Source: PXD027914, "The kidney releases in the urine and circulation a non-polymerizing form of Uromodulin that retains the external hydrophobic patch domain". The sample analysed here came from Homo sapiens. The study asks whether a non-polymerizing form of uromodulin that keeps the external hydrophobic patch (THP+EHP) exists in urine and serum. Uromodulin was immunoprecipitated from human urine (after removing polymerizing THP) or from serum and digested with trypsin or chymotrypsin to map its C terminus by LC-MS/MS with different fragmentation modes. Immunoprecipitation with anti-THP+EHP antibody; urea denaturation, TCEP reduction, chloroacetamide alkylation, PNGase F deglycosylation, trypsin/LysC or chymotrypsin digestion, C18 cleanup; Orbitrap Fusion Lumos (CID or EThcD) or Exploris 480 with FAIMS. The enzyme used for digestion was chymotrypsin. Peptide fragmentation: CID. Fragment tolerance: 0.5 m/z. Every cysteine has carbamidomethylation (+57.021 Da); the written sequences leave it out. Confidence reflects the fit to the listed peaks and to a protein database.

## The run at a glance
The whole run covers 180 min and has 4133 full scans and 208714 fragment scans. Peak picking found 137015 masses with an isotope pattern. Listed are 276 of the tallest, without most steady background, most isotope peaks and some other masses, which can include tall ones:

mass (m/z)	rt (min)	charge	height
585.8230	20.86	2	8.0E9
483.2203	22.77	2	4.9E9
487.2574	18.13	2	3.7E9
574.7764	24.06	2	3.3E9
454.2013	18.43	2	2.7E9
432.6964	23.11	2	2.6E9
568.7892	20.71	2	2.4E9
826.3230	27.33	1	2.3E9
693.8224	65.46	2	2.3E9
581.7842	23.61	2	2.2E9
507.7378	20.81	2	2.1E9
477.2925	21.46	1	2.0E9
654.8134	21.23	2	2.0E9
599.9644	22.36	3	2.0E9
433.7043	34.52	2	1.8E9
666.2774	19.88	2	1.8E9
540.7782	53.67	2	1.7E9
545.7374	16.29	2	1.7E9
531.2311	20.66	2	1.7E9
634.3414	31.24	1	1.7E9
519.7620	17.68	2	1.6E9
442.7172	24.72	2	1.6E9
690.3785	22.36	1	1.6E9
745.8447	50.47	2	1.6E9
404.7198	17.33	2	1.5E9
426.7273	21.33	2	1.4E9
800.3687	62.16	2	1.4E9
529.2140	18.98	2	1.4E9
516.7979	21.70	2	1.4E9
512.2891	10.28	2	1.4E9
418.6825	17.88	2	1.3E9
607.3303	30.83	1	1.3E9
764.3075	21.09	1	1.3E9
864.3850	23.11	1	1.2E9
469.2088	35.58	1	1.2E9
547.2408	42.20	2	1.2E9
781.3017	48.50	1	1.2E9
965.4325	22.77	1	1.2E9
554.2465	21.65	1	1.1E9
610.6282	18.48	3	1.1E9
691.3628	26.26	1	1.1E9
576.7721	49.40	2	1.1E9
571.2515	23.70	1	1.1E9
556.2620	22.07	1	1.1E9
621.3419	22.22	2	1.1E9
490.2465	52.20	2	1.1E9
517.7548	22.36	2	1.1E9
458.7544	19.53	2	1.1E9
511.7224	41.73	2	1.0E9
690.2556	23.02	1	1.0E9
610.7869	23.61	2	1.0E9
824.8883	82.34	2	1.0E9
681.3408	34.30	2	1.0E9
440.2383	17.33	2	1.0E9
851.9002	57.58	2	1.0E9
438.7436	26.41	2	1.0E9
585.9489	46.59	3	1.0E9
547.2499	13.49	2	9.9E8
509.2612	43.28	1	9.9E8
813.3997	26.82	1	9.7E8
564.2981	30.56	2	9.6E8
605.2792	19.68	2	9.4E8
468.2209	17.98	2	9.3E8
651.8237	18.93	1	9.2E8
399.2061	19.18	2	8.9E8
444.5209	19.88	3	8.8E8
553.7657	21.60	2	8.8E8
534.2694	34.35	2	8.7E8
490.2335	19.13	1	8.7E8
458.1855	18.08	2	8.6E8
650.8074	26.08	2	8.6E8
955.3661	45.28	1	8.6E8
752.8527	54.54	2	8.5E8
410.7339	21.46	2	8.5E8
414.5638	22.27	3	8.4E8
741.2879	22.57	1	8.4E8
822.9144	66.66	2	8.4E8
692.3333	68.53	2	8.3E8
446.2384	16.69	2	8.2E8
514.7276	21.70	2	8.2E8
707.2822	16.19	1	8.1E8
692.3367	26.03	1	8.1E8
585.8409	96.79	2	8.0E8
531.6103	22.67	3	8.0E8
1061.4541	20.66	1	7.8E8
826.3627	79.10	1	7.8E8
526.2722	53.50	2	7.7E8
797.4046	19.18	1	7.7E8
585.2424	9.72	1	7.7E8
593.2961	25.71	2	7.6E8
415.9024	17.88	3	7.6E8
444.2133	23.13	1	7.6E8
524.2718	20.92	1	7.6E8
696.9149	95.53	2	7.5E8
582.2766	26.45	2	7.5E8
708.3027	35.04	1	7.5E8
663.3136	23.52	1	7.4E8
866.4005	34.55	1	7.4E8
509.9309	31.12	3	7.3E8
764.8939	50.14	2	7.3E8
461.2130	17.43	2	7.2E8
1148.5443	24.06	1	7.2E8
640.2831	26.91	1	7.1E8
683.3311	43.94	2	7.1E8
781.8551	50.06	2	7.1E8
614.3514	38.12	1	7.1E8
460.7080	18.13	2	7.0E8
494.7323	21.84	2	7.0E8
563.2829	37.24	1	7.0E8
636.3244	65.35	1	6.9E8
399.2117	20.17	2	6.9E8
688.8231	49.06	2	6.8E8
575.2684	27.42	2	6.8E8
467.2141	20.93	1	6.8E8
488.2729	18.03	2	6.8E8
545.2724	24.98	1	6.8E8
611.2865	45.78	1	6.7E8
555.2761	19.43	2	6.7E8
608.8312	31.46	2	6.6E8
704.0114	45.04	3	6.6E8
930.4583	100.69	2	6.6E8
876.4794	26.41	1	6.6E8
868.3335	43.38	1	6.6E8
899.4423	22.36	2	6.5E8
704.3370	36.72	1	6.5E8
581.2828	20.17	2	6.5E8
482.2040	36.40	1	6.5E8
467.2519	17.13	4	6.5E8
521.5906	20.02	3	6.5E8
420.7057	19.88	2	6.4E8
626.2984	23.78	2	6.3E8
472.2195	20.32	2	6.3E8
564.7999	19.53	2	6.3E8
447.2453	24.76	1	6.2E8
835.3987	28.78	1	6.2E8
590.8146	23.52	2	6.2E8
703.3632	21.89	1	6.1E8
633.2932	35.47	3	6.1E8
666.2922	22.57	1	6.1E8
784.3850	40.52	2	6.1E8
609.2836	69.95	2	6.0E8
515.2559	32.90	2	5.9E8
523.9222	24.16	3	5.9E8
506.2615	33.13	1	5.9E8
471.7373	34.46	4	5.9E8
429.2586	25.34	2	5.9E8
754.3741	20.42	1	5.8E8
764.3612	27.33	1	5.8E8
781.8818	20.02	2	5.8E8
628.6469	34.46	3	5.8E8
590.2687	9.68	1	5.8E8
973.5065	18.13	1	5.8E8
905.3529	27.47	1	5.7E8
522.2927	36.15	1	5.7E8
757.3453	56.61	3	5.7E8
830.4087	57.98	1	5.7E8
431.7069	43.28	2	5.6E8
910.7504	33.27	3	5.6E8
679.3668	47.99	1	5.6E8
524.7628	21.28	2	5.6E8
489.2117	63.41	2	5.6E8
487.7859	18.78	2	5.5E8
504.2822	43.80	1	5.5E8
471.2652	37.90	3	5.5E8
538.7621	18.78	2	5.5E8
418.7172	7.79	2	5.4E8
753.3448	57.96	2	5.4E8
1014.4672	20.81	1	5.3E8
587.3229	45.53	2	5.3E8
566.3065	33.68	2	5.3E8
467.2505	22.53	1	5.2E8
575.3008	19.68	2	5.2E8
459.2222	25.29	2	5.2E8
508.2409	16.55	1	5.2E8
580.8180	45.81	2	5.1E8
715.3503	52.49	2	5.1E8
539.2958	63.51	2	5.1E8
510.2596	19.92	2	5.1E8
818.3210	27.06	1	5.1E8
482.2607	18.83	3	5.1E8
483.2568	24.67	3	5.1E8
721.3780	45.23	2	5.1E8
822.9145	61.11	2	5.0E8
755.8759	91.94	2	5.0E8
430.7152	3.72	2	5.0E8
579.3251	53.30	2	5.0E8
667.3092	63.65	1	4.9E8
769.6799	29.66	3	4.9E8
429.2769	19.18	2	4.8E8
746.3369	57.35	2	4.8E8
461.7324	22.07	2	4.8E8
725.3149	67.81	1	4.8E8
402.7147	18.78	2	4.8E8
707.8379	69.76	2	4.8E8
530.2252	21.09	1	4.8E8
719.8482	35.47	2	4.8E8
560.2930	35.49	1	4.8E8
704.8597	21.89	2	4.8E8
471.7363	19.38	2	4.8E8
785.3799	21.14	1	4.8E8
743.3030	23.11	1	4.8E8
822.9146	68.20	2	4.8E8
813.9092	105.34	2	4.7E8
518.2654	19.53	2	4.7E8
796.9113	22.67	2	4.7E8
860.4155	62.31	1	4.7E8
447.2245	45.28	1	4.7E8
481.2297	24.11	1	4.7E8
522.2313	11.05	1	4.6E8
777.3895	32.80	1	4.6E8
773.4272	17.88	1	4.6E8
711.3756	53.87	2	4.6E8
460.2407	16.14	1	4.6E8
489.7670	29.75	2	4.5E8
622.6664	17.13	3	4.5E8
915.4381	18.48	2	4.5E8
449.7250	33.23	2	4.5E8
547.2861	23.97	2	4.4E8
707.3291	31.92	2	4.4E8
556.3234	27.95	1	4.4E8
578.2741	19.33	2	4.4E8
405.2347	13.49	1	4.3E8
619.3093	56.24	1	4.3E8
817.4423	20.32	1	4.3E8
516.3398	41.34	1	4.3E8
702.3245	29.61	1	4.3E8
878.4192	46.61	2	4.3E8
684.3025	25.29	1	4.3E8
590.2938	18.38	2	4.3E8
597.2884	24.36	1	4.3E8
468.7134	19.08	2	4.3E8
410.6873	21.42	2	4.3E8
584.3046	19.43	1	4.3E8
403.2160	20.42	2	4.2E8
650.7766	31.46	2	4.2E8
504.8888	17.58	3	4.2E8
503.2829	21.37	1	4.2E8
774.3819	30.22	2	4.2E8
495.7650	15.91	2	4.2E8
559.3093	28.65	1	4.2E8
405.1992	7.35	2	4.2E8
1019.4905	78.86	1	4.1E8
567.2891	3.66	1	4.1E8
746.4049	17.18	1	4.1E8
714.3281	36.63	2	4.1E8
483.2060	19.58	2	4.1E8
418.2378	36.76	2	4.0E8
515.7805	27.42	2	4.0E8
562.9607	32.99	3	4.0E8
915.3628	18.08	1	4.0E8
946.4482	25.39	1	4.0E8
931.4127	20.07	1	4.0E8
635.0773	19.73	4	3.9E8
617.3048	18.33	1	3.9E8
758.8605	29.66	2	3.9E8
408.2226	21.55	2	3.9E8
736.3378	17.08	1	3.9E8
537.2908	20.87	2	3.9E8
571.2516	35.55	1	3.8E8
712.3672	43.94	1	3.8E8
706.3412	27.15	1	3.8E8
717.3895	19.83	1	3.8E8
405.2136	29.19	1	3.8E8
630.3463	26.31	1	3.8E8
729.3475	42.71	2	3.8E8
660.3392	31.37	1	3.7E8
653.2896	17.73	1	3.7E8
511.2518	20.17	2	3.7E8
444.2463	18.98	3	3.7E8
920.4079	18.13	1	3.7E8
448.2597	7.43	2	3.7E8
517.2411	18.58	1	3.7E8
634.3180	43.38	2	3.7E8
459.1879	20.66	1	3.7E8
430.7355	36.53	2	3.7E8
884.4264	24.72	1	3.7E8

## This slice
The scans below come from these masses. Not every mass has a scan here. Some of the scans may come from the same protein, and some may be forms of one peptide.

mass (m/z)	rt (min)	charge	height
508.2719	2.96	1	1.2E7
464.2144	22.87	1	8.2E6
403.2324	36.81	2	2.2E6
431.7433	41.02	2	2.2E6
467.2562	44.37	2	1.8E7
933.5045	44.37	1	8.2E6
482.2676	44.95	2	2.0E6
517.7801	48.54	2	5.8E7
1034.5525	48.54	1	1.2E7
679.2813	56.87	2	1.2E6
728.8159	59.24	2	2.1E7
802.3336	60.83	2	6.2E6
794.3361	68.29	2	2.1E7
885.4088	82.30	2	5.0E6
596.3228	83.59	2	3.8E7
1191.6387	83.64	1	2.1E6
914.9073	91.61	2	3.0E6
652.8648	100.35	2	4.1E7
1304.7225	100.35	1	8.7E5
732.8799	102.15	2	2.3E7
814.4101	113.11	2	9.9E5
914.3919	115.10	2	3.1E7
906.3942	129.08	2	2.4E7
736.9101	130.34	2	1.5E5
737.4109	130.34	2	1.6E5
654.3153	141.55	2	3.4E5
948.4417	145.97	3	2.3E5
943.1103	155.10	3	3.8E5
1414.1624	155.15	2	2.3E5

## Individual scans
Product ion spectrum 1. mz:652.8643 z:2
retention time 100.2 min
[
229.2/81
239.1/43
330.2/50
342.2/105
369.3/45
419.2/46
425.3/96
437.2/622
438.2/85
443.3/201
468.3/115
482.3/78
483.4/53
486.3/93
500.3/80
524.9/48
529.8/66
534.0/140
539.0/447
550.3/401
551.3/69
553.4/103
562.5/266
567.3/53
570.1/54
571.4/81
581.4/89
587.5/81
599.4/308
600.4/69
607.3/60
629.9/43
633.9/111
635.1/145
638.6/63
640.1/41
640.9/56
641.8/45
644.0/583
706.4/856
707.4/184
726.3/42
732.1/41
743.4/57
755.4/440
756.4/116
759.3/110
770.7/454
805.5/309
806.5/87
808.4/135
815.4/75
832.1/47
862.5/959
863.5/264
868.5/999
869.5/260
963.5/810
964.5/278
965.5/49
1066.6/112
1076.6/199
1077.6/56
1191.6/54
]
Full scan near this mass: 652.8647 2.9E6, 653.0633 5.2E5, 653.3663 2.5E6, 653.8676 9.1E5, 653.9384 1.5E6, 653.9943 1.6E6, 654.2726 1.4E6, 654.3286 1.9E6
Match: IDITGVRLPTGY [99%]
Assigned peaks: 868.5 = b8, 862.5 = y8, 706.4 = y6, 963.5 = y9, 437.2 = y4, 644.0 = prec-H2O++, 539.0 = y10++, 755.4 = b7, 550.3 = y5, 805.5 = y7, 599.4 = b6, 964.5 = y9 13C, 562.5 = b11++, 863.5 = y8 13C, 869.5 = b8 13C, 443.3 = b4, 1076.6 = y10, 707.4 = y6 13C, 534.0 = b10++, 756.4 = b7 13C, 1066.6 = b10, 342.2 = b3, 425.3 = b4-H2O, 581.4 = b6-H2O, 806.5 = y7 13C, 438.2 = y4 13C, 229.2 = b2, 587.5 = y11-H2O++, 571.4 = a6, 500.3 = b5, 551.3 = y5 13C, 600.4 = b6 13C, 529.8 = y10-H2O++, 1077.6 = y10 13C, 1191.6 = y11, 419.2 = y4-H2O, 239.1 = y2

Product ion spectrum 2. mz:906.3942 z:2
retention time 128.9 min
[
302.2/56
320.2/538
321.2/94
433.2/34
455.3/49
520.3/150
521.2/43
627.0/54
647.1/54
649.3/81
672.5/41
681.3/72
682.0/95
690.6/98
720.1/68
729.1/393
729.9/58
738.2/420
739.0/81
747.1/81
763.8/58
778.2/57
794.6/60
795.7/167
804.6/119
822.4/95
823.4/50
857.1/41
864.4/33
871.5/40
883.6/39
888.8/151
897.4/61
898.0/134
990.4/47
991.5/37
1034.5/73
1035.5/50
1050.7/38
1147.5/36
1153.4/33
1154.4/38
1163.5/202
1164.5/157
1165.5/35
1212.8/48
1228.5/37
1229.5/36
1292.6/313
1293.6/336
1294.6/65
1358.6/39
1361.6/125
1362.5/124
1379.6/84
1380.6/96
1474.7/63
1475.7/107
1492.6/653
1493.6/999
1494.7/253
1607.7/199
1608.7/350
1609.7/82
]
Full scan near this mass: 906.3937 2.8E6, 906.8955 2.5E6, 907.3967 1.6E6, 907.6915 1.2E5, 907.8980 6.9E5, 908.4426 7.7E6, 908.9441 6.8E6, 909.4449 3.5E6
Match: [-17.0265]-QLMVEHTPDEESIDW [99%]
Assigned peaks: 1492.6 = b13, 320.2 = y2, 729.1 = y12++, 1292.6 = b11, 1163.5 = b10, 1607.7 = b14, 1164.5 = b10 13C, 520.3 = y4, 1361.6 = b12-H2O, 804.6 = b14++, 1475.7 = b13-NH3, 690.6 = b12++, 822.4 = b7, 1379.6 = b12, 747.1 = b13++, 649.3 = y5, 1034.5 = b9, 1474.7 = b13-H2O, 897.4 = prec-H2O++, 302.2 = y2-H2O, 1035.5 = b9 13C, 823.4 = b7 13C, 455.3 = b4, 990.4 = y8, 521.2 = y4 13C, 1228.5 = y10, 991.5 = y8 13C, 1229.5 = y10 13C, 433.2 = y3

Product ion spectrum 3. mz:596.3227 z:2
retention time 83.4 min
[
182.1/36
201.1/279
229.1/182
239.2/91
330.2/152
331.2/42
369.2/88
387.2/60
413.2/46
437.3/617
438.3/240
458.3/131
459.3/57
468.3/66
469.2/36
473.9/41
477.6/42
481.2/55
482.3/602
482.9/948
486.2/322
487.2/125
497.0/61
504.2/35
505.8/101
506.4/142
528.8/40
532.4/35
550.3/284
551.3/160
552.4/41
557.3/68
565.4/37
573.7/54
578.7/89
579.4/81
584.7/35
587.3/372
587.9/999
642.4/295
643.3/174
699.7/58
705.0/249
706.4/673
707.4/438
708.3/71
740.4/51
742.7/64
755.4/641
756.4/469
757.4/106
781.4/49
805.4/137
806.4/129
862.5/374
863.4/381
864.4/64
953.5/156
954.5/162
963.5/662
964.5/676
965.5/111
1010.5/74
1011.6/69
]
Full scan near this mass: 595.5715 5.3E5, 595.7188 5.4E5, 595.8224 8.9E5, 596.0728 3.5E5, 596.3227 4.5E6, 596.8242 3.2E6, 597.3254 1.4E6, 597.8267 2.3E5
Compared with scan 1, the neutral mass is about 113.08 Da lighter. Recurring here: scan 1's y2, y4, y5, y6, y7, y8 and y9. Moved by the same mass: scan 1's b3 to 229.1 (b2 here), b4 to 330.2 (b3 here), b5 to 387.2 (b4 here), b6 to 486.2 (b5 here), b7 to 642.4 (b6 here).
Match: DITGVRLPTGY [99%]
Assigned peaks: 706.4 = y6, 963.5 = y9, 755.4 = b7, 437.3 = y4, 482.3 = y9++, 862.5 = y8, 587.3 = prec-H2O++, 486.2 = b5, 642.4 = b6, 550.3 = y5, 201.1 = a2, 438.3 = y4 13C, 229.1 = b2, 953.5 = b9, 330.2 = b3, 805.4 = y7, 487.2 = b5 13C, 505.8 = b10++, 239.2 = y2, 369.2 = b4-H2O, 1010.5 = b10, 468.3 = b5-H2O, 387.2 = b4, 182.1 = y1, 532.4 = y5-H2O

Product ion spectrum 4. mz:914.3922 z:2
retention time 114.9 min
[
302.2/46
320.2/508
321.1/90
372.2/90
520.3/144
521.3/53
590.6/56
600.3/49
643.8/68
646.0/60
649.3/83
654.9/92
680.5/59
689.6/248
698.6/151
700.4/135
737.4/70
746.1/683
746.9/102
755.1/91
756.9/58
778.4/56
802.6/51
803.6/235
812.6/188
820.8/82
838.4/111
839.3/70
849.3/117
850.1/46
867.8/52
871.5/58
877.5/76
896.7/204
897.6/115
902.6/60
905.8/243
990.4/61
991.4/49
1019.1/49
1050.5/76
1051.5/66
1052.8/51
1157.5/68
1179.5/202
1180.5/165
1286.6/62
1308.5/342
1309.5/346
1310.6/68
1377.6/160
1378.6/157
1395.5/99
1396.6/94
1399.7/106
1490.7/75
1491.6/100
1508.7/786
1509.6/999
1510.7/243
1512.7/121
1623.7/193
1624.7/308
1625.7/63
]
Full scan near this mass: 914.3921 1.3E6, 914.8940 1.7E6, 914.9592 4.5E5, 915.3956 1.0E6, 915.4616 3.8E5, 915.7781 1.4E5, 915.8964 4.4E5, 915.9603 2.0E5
Compared with scan 2, the neutral mass is about 16.00 Da heavier. Recurring here: scan 2's y2, y4, y5 and y8. Shifted by that mass: scan 2's b7 to 838.4, b9 to 1050.5, b10 to 1179.5, b11 to 1308.5, b12 to 1395.5.
Match: [-17.0265]-QLM[+15.9949]VEHTPDEESIDW [99%]
Assigned peaks: 1508.7 = b13, 320.2 = y2, 1309.5 = b11 13C, 1308.5 = b11, 1179.5 = b10, 1623.7 = b14, 812.6 = b14++, 1180.5 = b10 13C, 1377.6 = b12-H2O, 520.3 = y4, 838.4 = b7, 1491.6 = b13-NH3, 1395.5 = b12, 1396.6 = b12 13C, 654.9 = b11++, 755.1 = b13++, 372.2 = b3, 649.3 = y5, 1050.5 = b9, 1490.7 = b13-H2O, 737.4 = b6, 839.3 = b7 13C, 990.4 = y8, 778.4 = y6, 521.3 = y4 13C, 802.6 = y13++, 600.3 = b5, 991.4 = y8 13C, 302.2 = y2-H2O

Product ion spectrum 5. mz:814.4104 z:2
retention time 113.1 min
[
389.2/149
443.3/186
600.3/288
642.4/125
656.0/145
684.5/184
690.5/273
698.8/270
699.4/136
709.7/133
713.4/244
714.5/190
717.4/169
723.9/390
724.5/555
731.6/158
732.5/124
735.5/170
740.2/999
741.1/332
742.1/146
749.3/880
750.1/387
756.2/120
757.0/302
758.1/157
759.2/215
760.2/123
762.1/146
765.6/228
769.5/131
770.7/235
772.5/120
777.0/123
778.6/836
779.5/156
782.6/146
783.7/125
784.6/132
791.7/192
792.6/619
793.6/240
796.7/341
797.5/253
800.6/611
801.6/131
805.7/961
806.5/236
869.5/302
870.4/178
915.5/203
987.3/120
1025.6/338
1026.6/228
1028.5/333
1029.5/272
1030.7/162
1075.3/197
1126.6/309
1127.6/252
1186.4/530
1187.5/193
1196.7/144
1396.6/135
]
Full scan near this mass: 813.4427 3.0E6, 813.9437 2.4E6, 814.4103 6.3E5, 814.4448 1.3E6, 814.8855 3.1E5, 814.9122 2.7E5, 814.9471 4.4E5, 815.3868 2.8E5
Match: CIDITGVRLPTGYY [99%]
Assigned peaks: 805.7 = prec-H2O++, 723.9 = b13++, 1025.6 = y9, 1028.5 = b9, 1126.6 = y10, 869.5 = y7, 600.3 = y5, 1029.5 = b9 13C, 1127.6 = y10 13C, 713.4 = y6, 1026.6 = y9 13C, 759.2 = b7, 915.5 = b8, 870.4 = y7 13C, 389.2 = b3, 642.4 = b12++ or b6-H2O, 760.2 = b7 13C

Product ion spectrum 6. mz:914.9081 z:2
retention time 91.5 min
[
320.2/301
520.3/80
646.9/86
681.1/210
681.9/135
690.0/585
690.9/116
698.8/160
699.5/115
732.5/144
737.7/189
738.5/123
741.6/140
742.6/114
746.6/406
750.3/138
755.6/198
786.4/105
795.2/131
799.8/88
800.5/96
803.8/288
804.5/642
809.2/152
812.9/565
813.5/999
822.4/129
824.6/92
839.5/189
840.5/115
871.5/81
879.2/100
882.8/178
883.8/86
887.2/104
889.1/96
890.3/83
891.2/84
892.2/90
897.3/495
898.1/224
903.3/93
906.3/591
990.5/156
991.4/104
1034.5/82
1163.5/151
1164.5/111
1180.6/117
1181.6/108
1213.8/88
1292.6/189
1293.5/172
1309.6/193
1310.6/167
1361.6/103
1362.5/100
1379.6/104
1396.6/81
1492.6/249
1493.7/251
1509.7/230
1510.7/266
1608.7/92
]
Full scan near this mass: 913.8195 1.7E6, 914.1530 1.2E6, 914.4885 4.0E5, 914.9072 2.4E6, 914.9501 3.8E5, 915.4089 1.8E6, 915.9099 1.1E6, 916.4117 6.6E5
Against scan 2, the neutral mass is about 17.03 Da heavier. The peaks in common include that scan's y2, y4 and y8. Shifted by that mass, divided by the ion's charge: that scan's b7 to 839.5, b10 to 1180.6, b11 to 1309.6, b12 to 1396.6, b12++ to 698.8.
Match: QLMVEHTPDEESIDW [99%]
Assigned peaks: 906.3 = prec-H2O++, 812.9 = b14++, 320.2 = y2, 1510.7 = b13 13C, 1493.7 = b13-NH3 13C, 1492.6 = b13-NH3, 1509.7 = b13, 1309.6 = b11, 839.5 = b7, 1292.6 = b11-NH3, 1293.5 = b11-NH3 13C, 1310.6 = b11 13C, 698.8 = b12++, 990.5 = y8, 1163.5 = b10-NH3, 822.4 = b7-NH3, 1180.6 = b10, 840.5 = b7 13C, 1164.5 = b10-NH3 13C, 1181.6 = b10 13C, 991.4 = y8 13C, 1379.6 = b12-NH3, 1034.5 = b9-NH3, 1396.6 = b12, 520.3 = y4

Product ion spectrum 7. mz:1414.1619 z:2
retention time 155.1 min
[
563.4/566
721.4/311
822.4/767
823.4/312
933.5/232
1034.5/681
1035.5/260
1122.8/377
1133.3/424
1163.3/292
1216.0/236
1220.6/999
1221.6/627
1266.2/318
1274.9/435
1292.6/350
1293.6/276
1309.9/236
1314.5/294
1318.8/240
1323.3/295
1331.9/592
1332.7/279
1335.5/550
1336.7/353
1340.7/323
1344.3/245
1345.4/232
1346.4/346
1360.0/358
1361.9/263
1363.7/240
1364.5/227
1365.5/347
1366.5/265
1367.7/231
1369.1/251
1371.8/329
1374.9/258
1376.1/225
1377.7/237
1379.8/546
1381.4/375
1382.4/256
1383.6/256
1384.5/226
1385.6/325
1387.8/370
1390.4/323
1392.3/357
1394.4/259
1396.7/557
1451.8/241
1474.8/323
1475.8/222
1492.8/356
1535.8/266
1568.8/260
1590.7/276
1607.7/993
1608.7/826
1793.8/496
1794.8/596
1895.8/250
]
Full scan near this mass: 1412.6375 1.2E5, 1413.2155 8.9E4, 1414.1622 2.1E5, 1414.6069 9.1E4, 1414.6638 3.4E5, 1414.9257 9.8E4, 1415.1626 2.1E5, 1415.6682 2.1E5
Relative to scan 2, this peptide measures about 1015.54 Da heavier. Shared peaks include scan 2's b7, b11, b13 and b14. Moved by the same mass: that scan's y4 to 1535.8 (y13 here).
Match: [-17.0265]-QLMVEHTPDEESIDWTKIEPSVNF [99%]
Assigned peaks: 1220.6 = y10, 1607.7 = b14, 1608.7 = b14 13C, 822.4 = b7, 1034.5 = b9 or y9, 1221.6 = y10 13C, 1331.9 = b23++, 563.4 = y5, 1793.8 = b15 or y15, 1122.8 = y19++, 1492.8 = b13, 1292.6 = b11, 823.4 = b7 13C, 721.4 = b6, 1590.7 = b14-NH3, 1293.6 = b11 13C, 1535.8 = y13, 933.5 = y8

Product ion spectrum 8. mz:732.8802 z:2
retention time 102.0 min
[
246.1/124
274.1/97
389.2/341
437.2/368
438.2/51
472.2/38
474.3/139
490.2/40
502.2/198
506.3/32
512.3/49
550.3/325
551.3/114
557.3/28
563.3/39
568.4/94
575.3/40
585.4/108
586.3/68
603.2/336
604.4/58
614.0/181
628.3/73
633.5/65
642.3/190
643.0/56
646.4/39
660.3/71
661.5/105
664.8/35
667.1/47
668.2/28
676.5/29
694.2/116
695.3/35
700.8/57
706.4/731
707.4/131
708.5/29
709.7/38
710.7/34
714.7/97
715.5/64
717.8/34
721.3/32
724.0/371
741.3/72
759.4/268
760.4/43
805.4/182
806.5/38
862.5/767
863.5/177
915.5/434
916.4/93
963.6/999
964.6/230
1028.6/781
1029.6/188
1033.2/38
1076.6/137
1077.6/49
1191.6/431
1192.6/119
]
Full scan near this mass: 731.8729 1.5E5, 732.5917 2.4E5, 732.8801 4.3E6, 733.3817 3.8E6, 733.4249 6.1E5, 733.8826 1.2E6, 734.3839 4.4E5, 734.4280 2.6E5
Against scan 1, the neutral mass is about 160.03 Da heavier. Shared peaks include that scan's y4, y5, y6, y7, y8, y9, y10 and y11. Moved by the same mass: that scan's b2 to 389.2 (b3 here), b3 to 502.2 (b4 here), b4 to 603.2 (b5 here), b5 to 660.3 (b6 here), b6 to 759.4 (b7 here).
Match: CIDITGVRLPTGY [99%]
Assigned peaks: 963.6 = y9, 1028.6 = b9, 862.5 = y8, 706.4 = y6, 915.5 = b8, 1191.6 = y11, 724.0 = prec-H2O++, 437.2 = y4, 389.2 = b3, 603.2 = b5, 550.3 = y5, 759.4 = b7, 964.6 = y9 13C, 502.2 = b4, 642.3 = b6-H2O, 1029.6 = b9 13C, 805.4 = y7, 614.0 = b11++, 863.5 = y8 13C, 474.3 = a4, 1076.6 = y10, 707.4 = y6 13C, 246.1 = a2, 1192.6 = y11 13C, 551.3 = y5 13C, 585.4 = b5-H2O, 274.1 = b2, 916.4 = b8 13C, 741.3 = b7-H2O, 660.3 = b6, 438.2 = y4 13C, 1077.6 = y10 13C, 760.4 = b7 13C, 575.3 = a5, 806.5 = y7 13C

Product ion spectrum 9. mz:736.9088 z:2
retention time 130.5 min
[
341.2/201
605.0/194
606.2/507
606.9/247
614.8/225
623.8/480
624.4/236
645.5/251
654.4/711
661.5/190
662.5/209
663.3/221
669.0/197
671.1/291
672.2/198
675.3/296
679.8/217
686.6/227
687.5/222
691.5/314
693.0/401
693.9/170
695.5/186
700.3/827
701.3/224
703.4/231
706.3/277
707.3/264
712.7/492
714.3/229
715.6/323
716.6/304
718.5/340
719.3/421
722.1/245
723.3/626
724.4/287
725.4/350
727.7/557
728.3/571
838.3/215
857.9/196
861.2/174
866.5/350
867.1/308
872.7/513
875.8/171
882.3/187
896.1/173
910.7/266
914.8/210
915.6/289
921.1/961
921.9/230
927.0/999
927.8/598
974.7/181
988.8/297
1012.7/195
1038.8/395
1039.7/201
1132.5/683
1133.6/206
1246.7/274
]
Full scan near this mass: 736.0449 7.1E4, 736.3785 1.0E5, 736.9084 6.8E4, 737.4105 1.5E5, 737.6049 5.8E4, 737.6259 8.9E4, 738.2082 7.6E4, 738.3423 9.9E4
Match: LINPTDLDIGRVF [45%]; other [55%]
Assigned peaks: 654.4 = b6, 1132.5 = y10, 728.3 = prec-H2O++, 623.8 = y11++, 706.3 = y6, 1246.7 = y11, 1133.6 = y10 13C, 341.2 = b3, 605.0 = b11++, 882.3 = b8

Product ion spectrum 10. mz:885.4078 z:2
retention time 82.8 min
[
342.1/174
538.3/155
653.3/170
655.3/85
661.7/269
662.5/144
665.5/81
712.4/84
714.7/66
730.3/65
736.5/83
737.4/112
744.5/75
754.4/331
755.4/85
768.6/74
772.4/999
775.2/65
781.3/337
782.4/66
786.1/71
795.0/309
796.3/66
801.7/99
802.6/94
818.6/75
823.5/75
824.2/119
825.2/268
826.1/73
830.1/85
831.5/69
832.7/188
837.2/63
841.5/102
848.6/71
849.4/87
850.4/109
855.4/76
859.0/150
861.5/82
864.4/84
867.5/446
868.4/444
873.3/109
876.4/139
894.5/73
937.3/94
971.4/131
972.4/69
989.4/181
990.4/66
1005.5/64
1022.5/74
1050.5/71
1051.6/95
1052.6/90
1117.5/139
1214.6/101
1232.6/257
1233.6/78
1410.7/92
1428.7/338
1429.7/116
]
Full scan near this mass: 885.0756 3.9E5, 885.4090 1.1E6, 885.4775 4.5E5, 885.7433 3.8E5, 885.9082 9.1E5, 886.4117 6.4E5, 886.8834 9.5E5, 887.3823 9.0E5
Match: EFVDQEQLKDPVCY [99%]
Assigned peaks: 1428.7 = b12, 781.3 = y6, 795.0 = b13++, 1232.6 = b10, 989.4 = b8, 342.1 = y2, 653.3 = y5, 538.3 = y4, 1117.5 = b9, 971.4 = b8-H2O, 1429.7 = b12 13C, 1214.6 = b10-H2O, 1410.7 = b12-H2O, 665.5 = b11++, 1233.6 = b10 13C, 1022.5 = y8, 894.5 = y7, 990.4 = b8 13C, 782.4 = y6 13C, 730.3 = b6-H2O, 1005.5 = y8-NH3

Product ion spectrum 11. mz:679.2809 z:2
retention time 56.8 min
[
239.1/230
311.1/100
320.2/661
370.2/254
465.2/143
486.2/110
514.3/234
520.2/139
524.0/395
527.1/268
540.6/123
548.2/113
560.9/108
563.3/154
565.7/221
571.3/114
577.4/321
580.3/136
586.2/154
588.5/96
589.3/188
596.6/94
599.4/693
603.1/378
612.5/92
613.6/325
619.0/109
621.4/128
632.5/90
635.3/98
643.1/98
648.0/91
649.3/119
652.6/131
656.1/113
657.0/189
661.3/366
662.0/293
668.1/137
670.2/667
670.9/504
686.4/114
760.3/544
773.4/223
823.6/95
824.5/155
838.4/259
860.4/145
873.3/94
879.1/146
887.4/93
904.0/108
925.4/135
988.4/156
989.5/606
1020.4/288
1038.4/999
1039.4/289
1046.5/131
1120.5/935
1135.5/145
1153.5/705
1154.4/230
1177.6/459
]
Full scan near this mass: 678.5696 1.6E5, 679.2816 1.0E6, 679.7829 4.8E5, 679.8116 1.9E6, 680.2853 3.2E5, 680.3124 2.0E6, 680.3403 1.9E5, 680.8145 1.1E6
Against scan 6, the neutral mass is about 471.25 Da lighter. Shared peaks include that scan's y2 and y4. Shifted by that mass, divided by the ion's charge: that scan's b11 to 838.4 (b7 here), b12 to 925.4 (b8 here), b13 to 1038.4 (b9 here), b14++ to 577.4 (b10++ here).
Match: EHTPDEESIDW [99%]
Assigned peaks: 1038.4 = b9, 1153.5 = b10, 670.2 = prec-H2O++, 320.2 = y2, 577.4 = b10++, 1039.4 = b9 13C, 1020.4 = b9-H2O, 838.4 = b7, 239.1 = a2, 1154.4 = b10 13C, 1135.5 = b10-H2O, 465.2 = b4, 520.2 = y4, 580.3 = b5, 925.4 = b8, 649.3 = y5

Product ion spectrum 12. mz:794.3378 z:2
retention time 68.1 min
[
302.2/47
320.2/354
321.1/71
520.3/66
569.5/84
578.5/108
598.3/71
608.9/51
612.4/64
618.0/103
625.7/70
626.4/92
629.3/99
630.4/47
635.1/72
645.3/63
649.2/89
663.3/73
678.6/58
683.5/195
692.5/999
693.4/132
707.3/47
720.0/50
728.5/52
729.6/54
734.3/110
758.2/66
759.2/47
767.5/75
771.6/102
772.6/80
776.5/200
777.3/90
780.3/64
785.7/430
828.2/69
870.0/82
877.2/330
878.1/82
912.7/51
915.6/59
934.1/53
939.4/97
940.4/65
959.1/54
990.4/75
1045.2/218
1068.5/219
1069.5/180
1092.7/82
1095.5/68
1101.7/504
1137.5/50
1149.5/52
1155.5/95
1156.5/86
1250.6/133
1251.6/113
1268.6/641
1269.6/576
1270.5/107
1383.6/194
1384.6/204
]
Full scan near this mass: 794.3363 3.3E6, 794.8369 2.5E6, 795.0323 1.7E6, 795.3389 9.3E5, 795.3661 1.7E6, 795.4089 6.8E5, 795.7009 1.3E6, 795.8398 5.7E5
Relative to scan 11, the neutral mass is about 230.11 Da heavier. The peaks in common include that scan's y2, y4 and y5. Moved by the same mass, divided by the ion's charge: that scan's b7 to 1068.5 (b9 here), b8 to 1155.5 (b10 here), b9 to 1268.6 (b11 here), b10 to 1383.6 (b12 here), b10++ to 692.5 (b12++ here).
Match: MVEHTPDEESIDW [99%]
Assigned peaks: 692.5 = b12++, 1268.6 = b11, 1269.6 = b11 13C, 785.7 = prec-H2O++, 320.2 = y2, 1068.5 = b9, 1384.6 = b12 13C, 1383.6 = b12, 1069.5 = b9 13C, 1250.6 = b11-H2O, 1251.6 = b11-H2O 13C, 578.5 = b10++, 939.4 = b8, 1155.5 = b10, 649.2 = y5, 1156.5 = b10 13C, 990.4 = y8, 598.3 = b5, 520.3 = y4, 940.4 = b8 13C, 720.0 = y12-H2O++, 1137.5 = b10-H2O, 302.2 = y2-H2O

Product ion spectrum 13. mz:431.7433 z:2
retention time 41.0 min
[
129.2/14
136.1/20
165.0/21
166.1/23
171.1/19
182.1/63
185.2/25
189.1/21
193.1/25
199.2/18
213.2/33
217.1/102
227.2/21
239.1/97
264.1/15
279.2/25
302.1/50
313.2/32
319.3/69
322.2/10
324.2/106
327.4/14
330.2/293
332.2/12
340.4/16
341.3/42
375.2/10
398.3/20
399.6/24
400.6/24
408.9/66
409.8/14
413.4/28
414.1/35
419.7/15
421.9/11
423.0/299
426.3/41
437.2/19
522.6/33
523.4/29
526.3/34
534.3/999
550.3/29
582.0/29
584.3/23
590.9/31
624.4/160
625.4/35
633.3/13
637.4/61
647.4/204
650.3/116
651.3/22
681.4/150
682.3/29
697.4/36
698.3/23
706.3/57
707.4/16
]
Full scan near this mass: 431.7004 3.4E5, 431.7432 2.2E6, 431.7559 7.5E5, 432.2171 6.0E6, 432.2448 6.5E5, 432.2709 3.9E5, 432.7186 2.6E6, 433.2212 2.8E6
Compared with scan 3, the neutral mass is about 329.16 Da lighter. Recurring here: scan 3's y1, y2, y5 and y6. Shifted by that mass: scan 3's b6 to 313.2 (b3 here), b7 to 426.3 (b4 here), b9 to 624.4 (b6 here), b10 to 681.4 (b7 here).
Match: GVRLPTGY [99%]
Assigned peaks: 423.0 = prec-H2O++, 624.4 = b6, 681.4 = b7, 239.1 = y2, 182.1 = y1, 706.3 = y6, 426.3 = b4, 625.4 = b6 13C, 313.2 = b3, 550.3 = y5, 682.3 = b7 13C, 523.4 = b5, 136.1 = Y immonium, 707.4 = y6 13C

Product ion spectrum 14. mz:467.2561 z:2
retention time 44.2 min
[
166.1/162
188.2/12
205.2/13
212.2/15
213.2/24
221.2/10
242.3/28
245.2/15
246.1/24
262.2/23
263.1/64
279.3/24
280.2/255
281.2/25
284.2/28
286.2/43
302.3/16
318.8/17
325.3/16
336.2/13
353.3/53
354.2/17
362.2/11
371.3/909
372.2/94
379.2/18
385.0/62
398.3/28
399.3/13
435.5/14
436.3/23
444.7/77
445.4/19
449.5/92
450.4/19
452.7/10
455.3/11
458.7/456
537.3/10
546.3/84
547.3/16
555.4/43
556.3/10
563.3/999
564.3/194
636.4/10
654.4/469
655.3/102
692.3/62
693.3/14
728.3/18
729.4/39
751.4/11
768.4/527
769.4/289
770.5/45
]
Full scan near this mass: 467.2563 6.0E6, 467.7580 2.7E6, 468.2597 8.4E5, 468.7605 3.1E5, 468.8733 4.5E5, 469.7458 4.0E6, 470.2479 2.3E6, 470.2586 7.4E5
Match: KIEPSVNF [99%]
Assigned peaks: 563.3 = y5, 371.3 = b3, 768.4 = b7, 654.4 = b6, 458.7 = prec-H2O++, 769.4 = b7 13C, 280.2 = y2, 564.3 = y5 13C, 166.1 = y1, 655.3 = b6 13C, 372.2 = b3 13C, 546.3 = y5-NH3, 263.1 = y2-NH3, 692.3 = y6, 353.3 = b3-H2O, 555.4 = b5, 242.3 = b2, 262.2 = y2-H2O, 547.3 = y5-NH3 13C, 693.3 = y6 13C, 556.3 = b5 13C

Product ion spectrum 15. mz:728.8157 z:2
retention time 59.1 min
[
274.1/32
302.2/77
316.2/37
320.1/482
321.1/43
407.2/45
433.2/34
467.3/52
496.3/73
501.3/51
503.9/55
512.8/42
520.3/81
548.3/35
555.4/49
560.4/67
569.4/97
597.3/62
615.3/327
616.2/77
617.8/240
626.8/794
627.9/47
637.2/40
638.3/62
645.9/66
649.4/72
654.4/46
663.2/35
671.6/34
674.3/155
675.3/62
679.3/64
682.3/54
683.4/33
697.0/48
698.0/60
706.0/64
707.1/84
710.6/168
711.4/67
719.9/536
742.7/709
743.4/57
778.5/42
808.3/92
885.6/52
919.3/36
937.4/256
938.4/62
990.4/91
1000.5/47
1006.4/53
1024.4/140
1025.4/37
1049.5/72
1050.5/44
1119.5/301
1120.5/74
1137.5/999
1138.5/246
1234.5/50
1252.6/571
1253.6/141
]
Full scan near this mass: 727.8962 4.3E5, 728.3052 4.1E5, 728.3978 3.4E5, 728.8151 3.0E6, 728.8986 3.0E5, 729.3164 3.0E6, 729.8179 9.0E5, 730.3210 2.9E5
Relative to scan 11, the neutral mass is about 99.07 Da heavier. Recurring here: scan 11's y2, y4 and y5. Moved by the same mass: that scan's b5 to 679.3 (b6 here), b7 to 937.4 (b8 here), b8 to 1024.4 (b9 here), b9 to 1137.5 (b10 here), b10 to 1252.6 (b11 here).
Match: VEHTPDEESIDW [99%]
Assigned peaks: 1137.5 = b10, 626.8 = b11++, 1252.6 = b11, 719.9 = prec-H2O++, 320.1 = y2, 615.3 = y10++, 1119.5 = b10-H2O, 937.4 = b8, 1138.5 = b10 13C, 617.8 = b11-H2O++, 1253.6 = b11 13C, 1024.4 = b9, 569.4 = b10++, 808.3 = b7, 990.4 = y8, 520.3 = y4, 302.2 = y2-H2O, 1120.5 = b10-H2O 13C, 649.4 = y5, 679.3 = b6, 938.4 = b8 13C, 1006.4 = b9-H2O, 467.3 = b4, 1234.5 = b11-H2O, 778.5 = y6, 1025.4 = b9 13C, 919.3 = b8-H2O, 433.2 = y3

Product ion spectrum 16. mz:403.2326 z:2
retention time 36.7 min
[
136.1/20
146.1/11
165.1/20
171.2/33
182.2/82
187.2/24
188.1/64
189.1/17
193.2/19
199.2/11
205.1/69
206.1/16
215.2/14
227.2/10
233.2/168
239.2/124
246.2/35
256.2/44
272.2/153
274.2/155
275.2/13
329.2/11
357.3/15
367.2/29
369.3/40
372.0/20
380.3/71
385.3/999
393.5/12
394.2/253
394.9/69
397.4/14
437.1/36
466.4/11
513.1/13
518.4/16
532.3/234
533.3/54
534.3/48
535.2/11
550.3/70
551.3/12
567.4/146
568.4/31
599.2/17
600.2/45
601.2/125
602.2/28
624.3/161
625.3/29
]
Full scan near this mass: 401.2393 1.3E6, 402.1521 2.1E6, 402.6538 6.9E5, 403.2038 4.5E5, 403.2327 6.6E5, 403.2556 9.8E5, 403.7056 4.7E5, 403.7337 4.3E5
Relative to scan 13, this peptide measures about 57.02 Da lighter. Shared peaks include that scan's y1. Shifted by that mass: that scan's b3 to 256.2 (b2 here), b4 to 369.3 (b3 here), b6 to 567.4 (b5 here), b7 to 624.3 (b6 here).
Match: VRLPTGY [98%]
Assigned peaks: 394.2 = prec-H2O++, 532.3 = y5-H2O, 624.3 = b6, 567.4 = b5, 239.2 = y2 or b2-NH3, 182.2 = y1, 533.3 = y5-H2O 13C, 256.2 = b2, 369.3 = b3, 437.1 = y4, 568.4 = b5 13C, 625.3 = b6 13C

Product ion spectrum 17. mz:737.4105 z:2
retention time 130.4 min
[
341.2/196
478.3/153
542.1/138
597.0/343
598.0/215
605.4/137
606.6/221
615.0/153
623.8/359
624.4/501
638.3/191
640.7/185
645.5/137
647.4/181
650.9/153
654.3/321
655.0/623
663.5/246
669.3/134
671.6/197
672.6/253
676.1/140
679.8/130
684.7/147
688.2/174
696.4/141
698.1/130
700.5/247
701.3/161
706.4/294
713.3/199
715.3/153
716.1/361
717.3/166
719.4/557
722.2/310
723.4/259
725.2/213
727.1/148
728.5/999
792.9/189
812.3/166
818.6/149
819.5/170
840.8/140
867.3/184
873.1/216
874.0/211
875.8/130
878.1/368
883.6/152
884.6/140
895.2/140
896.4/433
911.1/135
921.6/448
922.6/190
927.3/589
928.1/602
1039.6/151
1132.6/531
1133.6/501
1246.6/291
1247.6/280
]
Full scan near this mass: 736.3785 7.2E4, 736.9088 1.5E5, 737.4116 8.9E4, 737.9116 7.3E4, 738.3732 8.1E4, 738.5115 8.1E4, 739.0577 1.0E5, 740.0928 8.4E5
Match: LINPTDLDIGRVF selected as M+1 [50%]; other [50%]
Assigned peaks: 1132.6 = y10, 623.8 = y11++, 654.3 = b6, 706.4 = y6, 1246.6 = y11, 1247.6 = y11 13C, 341.2 = b3, 819.5 = y7, 478.3 = y4

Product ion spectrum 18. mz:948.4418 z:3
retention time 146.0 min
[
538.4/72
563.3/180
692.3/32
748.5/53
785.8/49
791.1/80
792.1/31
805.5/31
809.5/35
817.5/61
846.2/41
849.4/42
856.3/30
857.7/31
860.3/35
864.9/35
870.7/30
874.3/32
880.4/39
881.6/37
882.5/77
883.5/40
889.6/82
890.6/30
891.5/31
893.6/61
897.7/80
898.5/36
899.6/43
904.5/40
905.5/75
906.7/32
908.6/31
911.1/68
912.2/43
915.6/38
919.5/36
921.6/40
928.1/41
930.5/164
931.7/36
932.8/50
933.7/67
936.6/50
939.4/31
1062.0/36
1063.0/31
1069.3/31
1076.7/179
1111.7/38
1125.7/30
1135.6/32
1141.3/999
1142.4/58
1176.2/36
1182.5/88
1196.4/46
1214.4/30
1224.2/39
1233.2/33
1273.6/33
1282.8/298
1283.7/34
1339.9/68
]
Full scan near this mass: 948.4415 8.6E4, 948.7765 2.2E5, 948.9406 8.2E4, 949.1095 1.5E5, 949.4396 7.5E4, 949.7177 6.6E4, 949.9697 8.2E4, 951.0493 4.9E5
Match: [-17.0265]-QLM[+15.9949]VEHTPDEESIDWTKIEPSVNF [85%]; other [15%]
Assigned peaks: 1141.3 = b19++, 1282.8 = b22++, 563.3 = y5, 1076.7 = b18++, 897.7 = y15++, 692.3 = y6, 805.5 = y7

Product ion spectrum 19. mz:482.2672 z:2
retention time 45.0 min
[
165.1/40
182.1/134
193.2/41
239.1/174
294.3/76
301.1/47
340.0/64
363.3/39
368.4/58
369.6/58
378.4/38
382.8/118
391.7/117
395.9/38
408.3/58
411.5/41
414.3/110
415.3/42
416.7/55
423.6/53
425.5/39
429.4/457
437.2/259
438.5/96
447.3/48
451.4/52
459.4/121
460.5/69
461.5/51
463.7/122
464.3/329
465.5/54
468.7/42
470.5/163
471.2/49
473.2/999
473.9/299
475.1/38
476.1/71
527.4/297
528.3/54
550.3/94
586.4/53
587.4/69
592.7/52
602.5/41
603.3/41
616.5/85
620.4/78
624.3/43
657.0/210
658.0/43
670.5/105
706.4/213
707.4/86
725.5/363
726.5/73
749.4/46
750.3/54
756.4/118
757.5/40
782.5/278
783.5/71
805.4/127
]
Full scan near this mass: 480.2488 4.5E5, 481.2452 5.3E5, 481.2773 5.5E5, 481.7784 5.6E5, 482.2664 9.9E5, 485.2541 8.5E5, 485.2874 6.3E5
Relative to scan 13, this peptide measures about 101.05 Da heavier. Shared peaks include that scan's y1, y2, y5 and y6. Shifted by that mass: scan 13's b3 to 414.3 (b4 here), b4 to 527.4 (b5 here), b6 to 725.5 (b7 here), b7 to 782.5 (b8 here).
Match: TGVRLPTGY [99%]
Assigned peaks: 473.2 = prec-H2O++, 725.5 = b7, 527.4 = b5, 782.5 = b8, 437.2 = y4, 706.4 = y6, 239.1 = y2, 182.1 = y1, 805.4 = y7, 414.3 = b4, 550.3 = y5, 707.4 = y6 13C, 726.5 = b7 13C, 783.5 = b8 13C, 528.3 = b5 13C, 415.3 = b4 13C

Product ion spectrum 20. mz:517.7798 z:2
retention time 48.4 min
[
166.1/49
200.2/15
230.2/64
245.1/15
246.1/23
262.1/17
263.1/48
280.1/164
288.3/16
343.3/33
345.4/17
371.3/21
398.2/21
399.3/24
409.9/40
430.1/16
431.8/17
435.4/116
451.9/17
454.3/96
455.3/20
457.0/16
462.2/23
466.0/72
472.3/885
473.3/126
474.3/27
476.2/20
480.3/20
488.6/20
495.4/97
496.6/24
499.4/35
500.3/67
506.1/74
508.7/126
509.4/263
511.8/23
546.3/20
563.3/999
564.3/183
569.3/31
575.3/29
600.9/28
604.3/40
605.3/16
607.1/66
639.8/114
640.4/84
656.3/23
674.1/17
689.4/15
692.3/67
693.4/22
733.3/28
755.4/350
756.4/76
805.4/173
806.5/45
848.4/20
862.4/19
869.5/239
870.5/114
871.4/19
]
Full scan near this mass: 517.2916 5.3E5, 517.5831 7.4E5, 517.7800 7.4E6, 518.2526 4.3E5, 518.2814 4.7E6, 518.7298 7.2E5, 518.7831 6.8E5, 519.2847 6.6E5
Relative to scan 14, this peptide measures about 101.05 Da heavier. The peaks in common include scan 14's y1, y2, y5 and y6. Moved by the same mass: scan 14's b2 to 343.3 (b3 here), b3 to 472.3 (b4 here), b5 to 656.3 (b6 here), b6 to 755.4 (b7 here), b7 to 869.5 (b8 here).
Match: TKIEPSVNF [99%]
Assigned peaks: 563.3 = y5, 472.3 = b4, 755.4 = b7, 869.5 = b8, 564.3 = y5 13C, 805.4 = y7, 280.1 = y2, 473.3 = b4 13C, 508.7 = prec-H2O++, 435.4 = b8++, 870.5 = b8 13C, 454.3 = b4-H2O, 756.4 = b7 13C, 692.3 = y6, 230.2 = b2, 166.1 = y1, 263.1 = y2-NH3, 806.5 = y7 13C, 343.3 = b3, 569.3 = b5, 656.3 = b6, 693.4 = y6 13C

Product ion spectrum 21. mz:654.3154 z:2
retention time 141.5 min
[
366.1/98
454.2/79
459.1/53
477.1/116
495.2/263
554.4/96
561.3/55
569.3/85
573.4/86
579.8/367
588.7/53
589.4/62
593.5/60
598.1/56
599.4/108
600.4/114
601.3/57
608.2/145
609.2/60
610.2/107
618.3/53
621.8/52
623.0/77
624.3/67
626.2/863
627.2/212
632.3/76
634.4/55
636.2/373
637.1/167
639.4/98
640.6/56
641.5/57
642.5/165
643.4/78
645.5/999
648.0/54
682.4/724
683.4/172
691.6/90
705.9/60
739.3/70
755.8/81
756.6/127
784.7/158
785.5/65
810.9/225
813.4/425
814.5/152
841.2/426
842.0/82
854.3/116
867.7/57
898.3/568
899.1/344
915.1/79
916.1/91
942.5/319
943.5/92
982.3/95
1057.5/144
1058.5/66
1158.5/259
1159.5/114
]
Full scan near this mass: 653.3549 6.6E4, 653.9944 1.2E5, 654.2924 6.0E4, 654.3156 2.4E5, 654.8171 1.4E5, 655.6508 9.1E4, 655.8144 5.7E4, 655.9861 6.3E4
Match: LLVQDIMEDTM [99%]
Assigned peaks: 645.5 = prec-H2O++, 626.2 = y5, 682.4 = b6, 813.4 = b7, 942.5 = b8, 495.2 = y4, 1158.5 = b10, 627.2 = y5 13C, 683.4 = b6 13C, 814.5 = b7 13C, 608.2 = y5-H2O, 1057.5 = b9, 477.1 = y4-H2O, 854.3 = y7, 1159.5 = b10 13C, 366.1 = y3, 982.3 = y8, 943.5 = b8 13C, 569.3 = b5, 454.2 = b4, 739.3 = y6, 1058.5 = b9 13C, 785.5 = a7, 609.2 = y5-H2O 13C

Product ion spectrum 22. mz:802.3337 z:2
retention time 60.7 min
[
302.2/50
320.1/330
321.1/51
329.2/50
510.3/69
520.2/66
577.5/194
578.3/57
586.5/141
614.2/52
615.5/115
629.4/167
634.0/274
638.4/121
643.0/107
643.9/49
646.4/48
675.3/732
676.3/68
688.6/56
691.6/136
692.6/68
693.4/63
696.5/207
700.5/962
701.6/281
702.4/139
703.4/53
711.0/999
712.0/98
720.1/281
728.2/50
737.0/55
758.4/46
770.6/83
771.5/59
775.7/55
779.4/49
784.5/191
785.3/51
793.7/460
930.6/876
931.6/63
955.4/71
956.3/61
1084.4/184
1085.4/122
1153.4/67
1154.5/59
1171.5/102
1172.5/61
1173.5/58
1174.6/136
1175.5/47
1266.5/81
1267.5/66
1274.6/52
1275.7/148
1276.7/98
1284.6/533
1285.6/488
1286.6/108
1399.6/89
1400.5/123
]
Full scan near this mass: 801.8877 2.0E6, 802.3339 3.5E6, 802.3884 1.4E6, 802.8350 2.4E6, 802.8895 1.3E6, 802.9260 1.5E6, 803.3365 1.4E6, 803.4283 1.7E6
Compared with scan 12, this peptide measures about 15.99 Da heavier. Shared peaks include that scan's y2 and y4. Shifted by that mass: scan 12's b5 to 614.2, b8 to 955.4, b9 to 1084.4, b10 to 1171.5, b11 to 1284.6.
Match: M[+15.9949]VEHTPDEESIDW [98%]
Assigned peaks: 700.5 = b12++, 1284.6 = b11, 1285.6 = b11 13C, 793.7 = prec-H2O++, 320.1 = y2, 720.1 = y12-H2O++, 1084.4 = b9, 586.5 = b10++ or a5, 1085.4 = b9 13C, 643.0 = b11++, 1171.5 = b10, 1399.6 = b12, 1266.5 = b11-H2O, 955.4 = b8, 1153.4 = b10-H2O, 520.2 = y4, 1267.5 = b11-H2O 13C, 1172.5 = b10 13C, 1154.5 = b10-H2O 13C, 614.2 = b5, 302.2 = y2-H2O

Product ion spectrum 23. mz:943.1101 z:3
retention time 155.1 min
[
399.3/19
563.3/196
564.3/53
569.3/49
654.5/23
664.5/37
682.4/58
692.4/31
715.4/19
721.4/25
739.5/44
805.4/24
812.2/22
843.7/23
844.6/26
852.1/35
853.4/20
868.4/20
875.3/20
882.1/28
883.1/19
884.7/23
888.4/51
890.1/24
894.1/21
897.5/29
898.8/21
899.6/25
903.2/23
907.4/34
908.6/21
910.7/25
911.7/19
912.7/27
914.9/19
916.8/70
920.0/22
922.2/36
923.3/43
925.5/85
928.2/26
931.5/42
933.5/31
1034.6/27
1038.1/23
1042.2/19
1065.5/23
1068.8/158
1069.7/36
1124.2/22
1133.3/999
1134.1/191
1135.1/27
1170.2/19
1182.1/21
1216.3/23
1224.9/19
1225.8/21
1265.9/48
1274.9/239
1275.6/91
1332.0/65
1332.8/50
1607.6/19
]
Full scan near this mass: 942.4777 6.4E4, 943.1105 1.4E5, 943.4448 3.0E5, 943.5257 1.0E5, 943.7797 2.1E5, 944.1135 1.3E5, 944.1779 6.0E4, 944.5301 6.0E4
The same neutral mass as scan 7, at another charge and at about the same time. The peaks in common include scan 7's b6, y5 and y8.
Match: [-17.0265]-QLMVEHTPDEESIDWTKIEPSVNF [90%]
Assigned peaks: 1133.3 = b19++, 1274.9 = b22++, 563.3 = y5, 1068.8 = b18++, 564.3 = y5 13C, 692.4 = y6, 933.5 = y8, 721.4 = b6

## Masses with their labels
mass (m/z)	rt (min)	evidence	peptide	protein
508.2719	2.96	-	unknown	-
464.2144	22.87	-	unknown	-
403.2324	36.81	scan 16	VRLPTGY	LMAN2
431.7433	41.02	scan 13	GVRLPTGY	LMAN2
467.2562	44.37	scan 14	KIEPSVNF	LMAN2
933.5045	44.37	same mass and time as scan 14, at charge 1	KIEPSVNF	LMAN2
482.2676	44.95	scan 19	TGVRLPTGY	LMAN2
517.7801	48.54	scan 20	TKIEPSVNF	LMAN2
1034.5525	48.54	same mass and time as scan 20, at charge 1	TKIEPSVNF	LMAN2
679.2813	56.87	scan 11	EHTPDEESIDW	LMAN2
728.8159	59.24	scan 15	VEHTPDEESIDW	LMAN2
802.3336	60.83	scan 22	M[+15.9949]VEHTPDEESIDW	LMAN2
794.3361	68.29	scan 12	MVEHTPDEESIDW	LMAN2
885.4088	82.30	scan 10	EFVDQEQLKDPVCY	CSF1
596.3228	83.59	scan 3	DITGVRLPTGY	LMAN2
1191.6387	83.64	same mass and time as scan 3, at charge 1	DITGVRLPTGY	LMAN2
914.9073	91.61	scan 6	QLMVEHTPDEESIDW	LMAN2
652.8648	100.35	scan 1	IDITGVRLPTGY	LMAN2
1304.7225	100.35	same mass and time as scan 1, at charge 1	IDITGVRLPTGY	LMAN2
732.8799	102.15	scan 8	CIDITGVRLPTGY	LMAN2
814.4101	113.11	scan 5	CIDITGVRLPTGYY	LMAN2
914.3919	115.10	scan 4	[-17.0265]-QLM[+15.9949]VEHTPDEESIDW	LMAN2
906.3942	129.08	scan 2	[-17.0265]-QLMVEHTPDEESIDW	LMAN2
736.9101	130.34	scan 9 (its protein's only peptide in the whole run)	LINPTDLDIGRVF (only a guess)	KIRREL1, if the peptide is right (rests on one peptide)
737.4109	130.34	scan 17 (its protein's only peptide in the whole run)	LINPTDLDIGRVF selected as M+1 (only a guess)	KIRREL1, if the peptide is right (rests on one peptide)
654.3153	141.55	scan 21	LLVQDIMEDTM	CSF1
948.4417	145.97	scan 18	[-17.0265]-QLM[+15.9949]VEHTPDEESIDWTKIEPSVNF	LMAN2
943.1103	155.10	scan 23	[-17.0265]-QLMVEHTPDEESIDWTKIEPSVNF	LMAN2
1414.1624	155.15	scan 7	[-17.0265]-QLMVEHTPDEESIDWTKIEPSVNF	LMAN2

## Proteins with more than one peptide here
- Scans 1, 2, 3, 4, 5, 6, 7, 8, 11, 12, 13, 14, 15, 16, 18, 19, 20, 22 and 23: 14 peptides of Vesicular integral-membrane protein VIP36 (LMAN2, Q12907). These scans cover residues 239-252 and 275-298 of its 356 residues.
- Scans 10 and 21: 2 peptides of Macrophage colony-stimulating factor 1 (CSF1, P09603). These scans cover residues 68-81 and 87-97 of its 554 residues.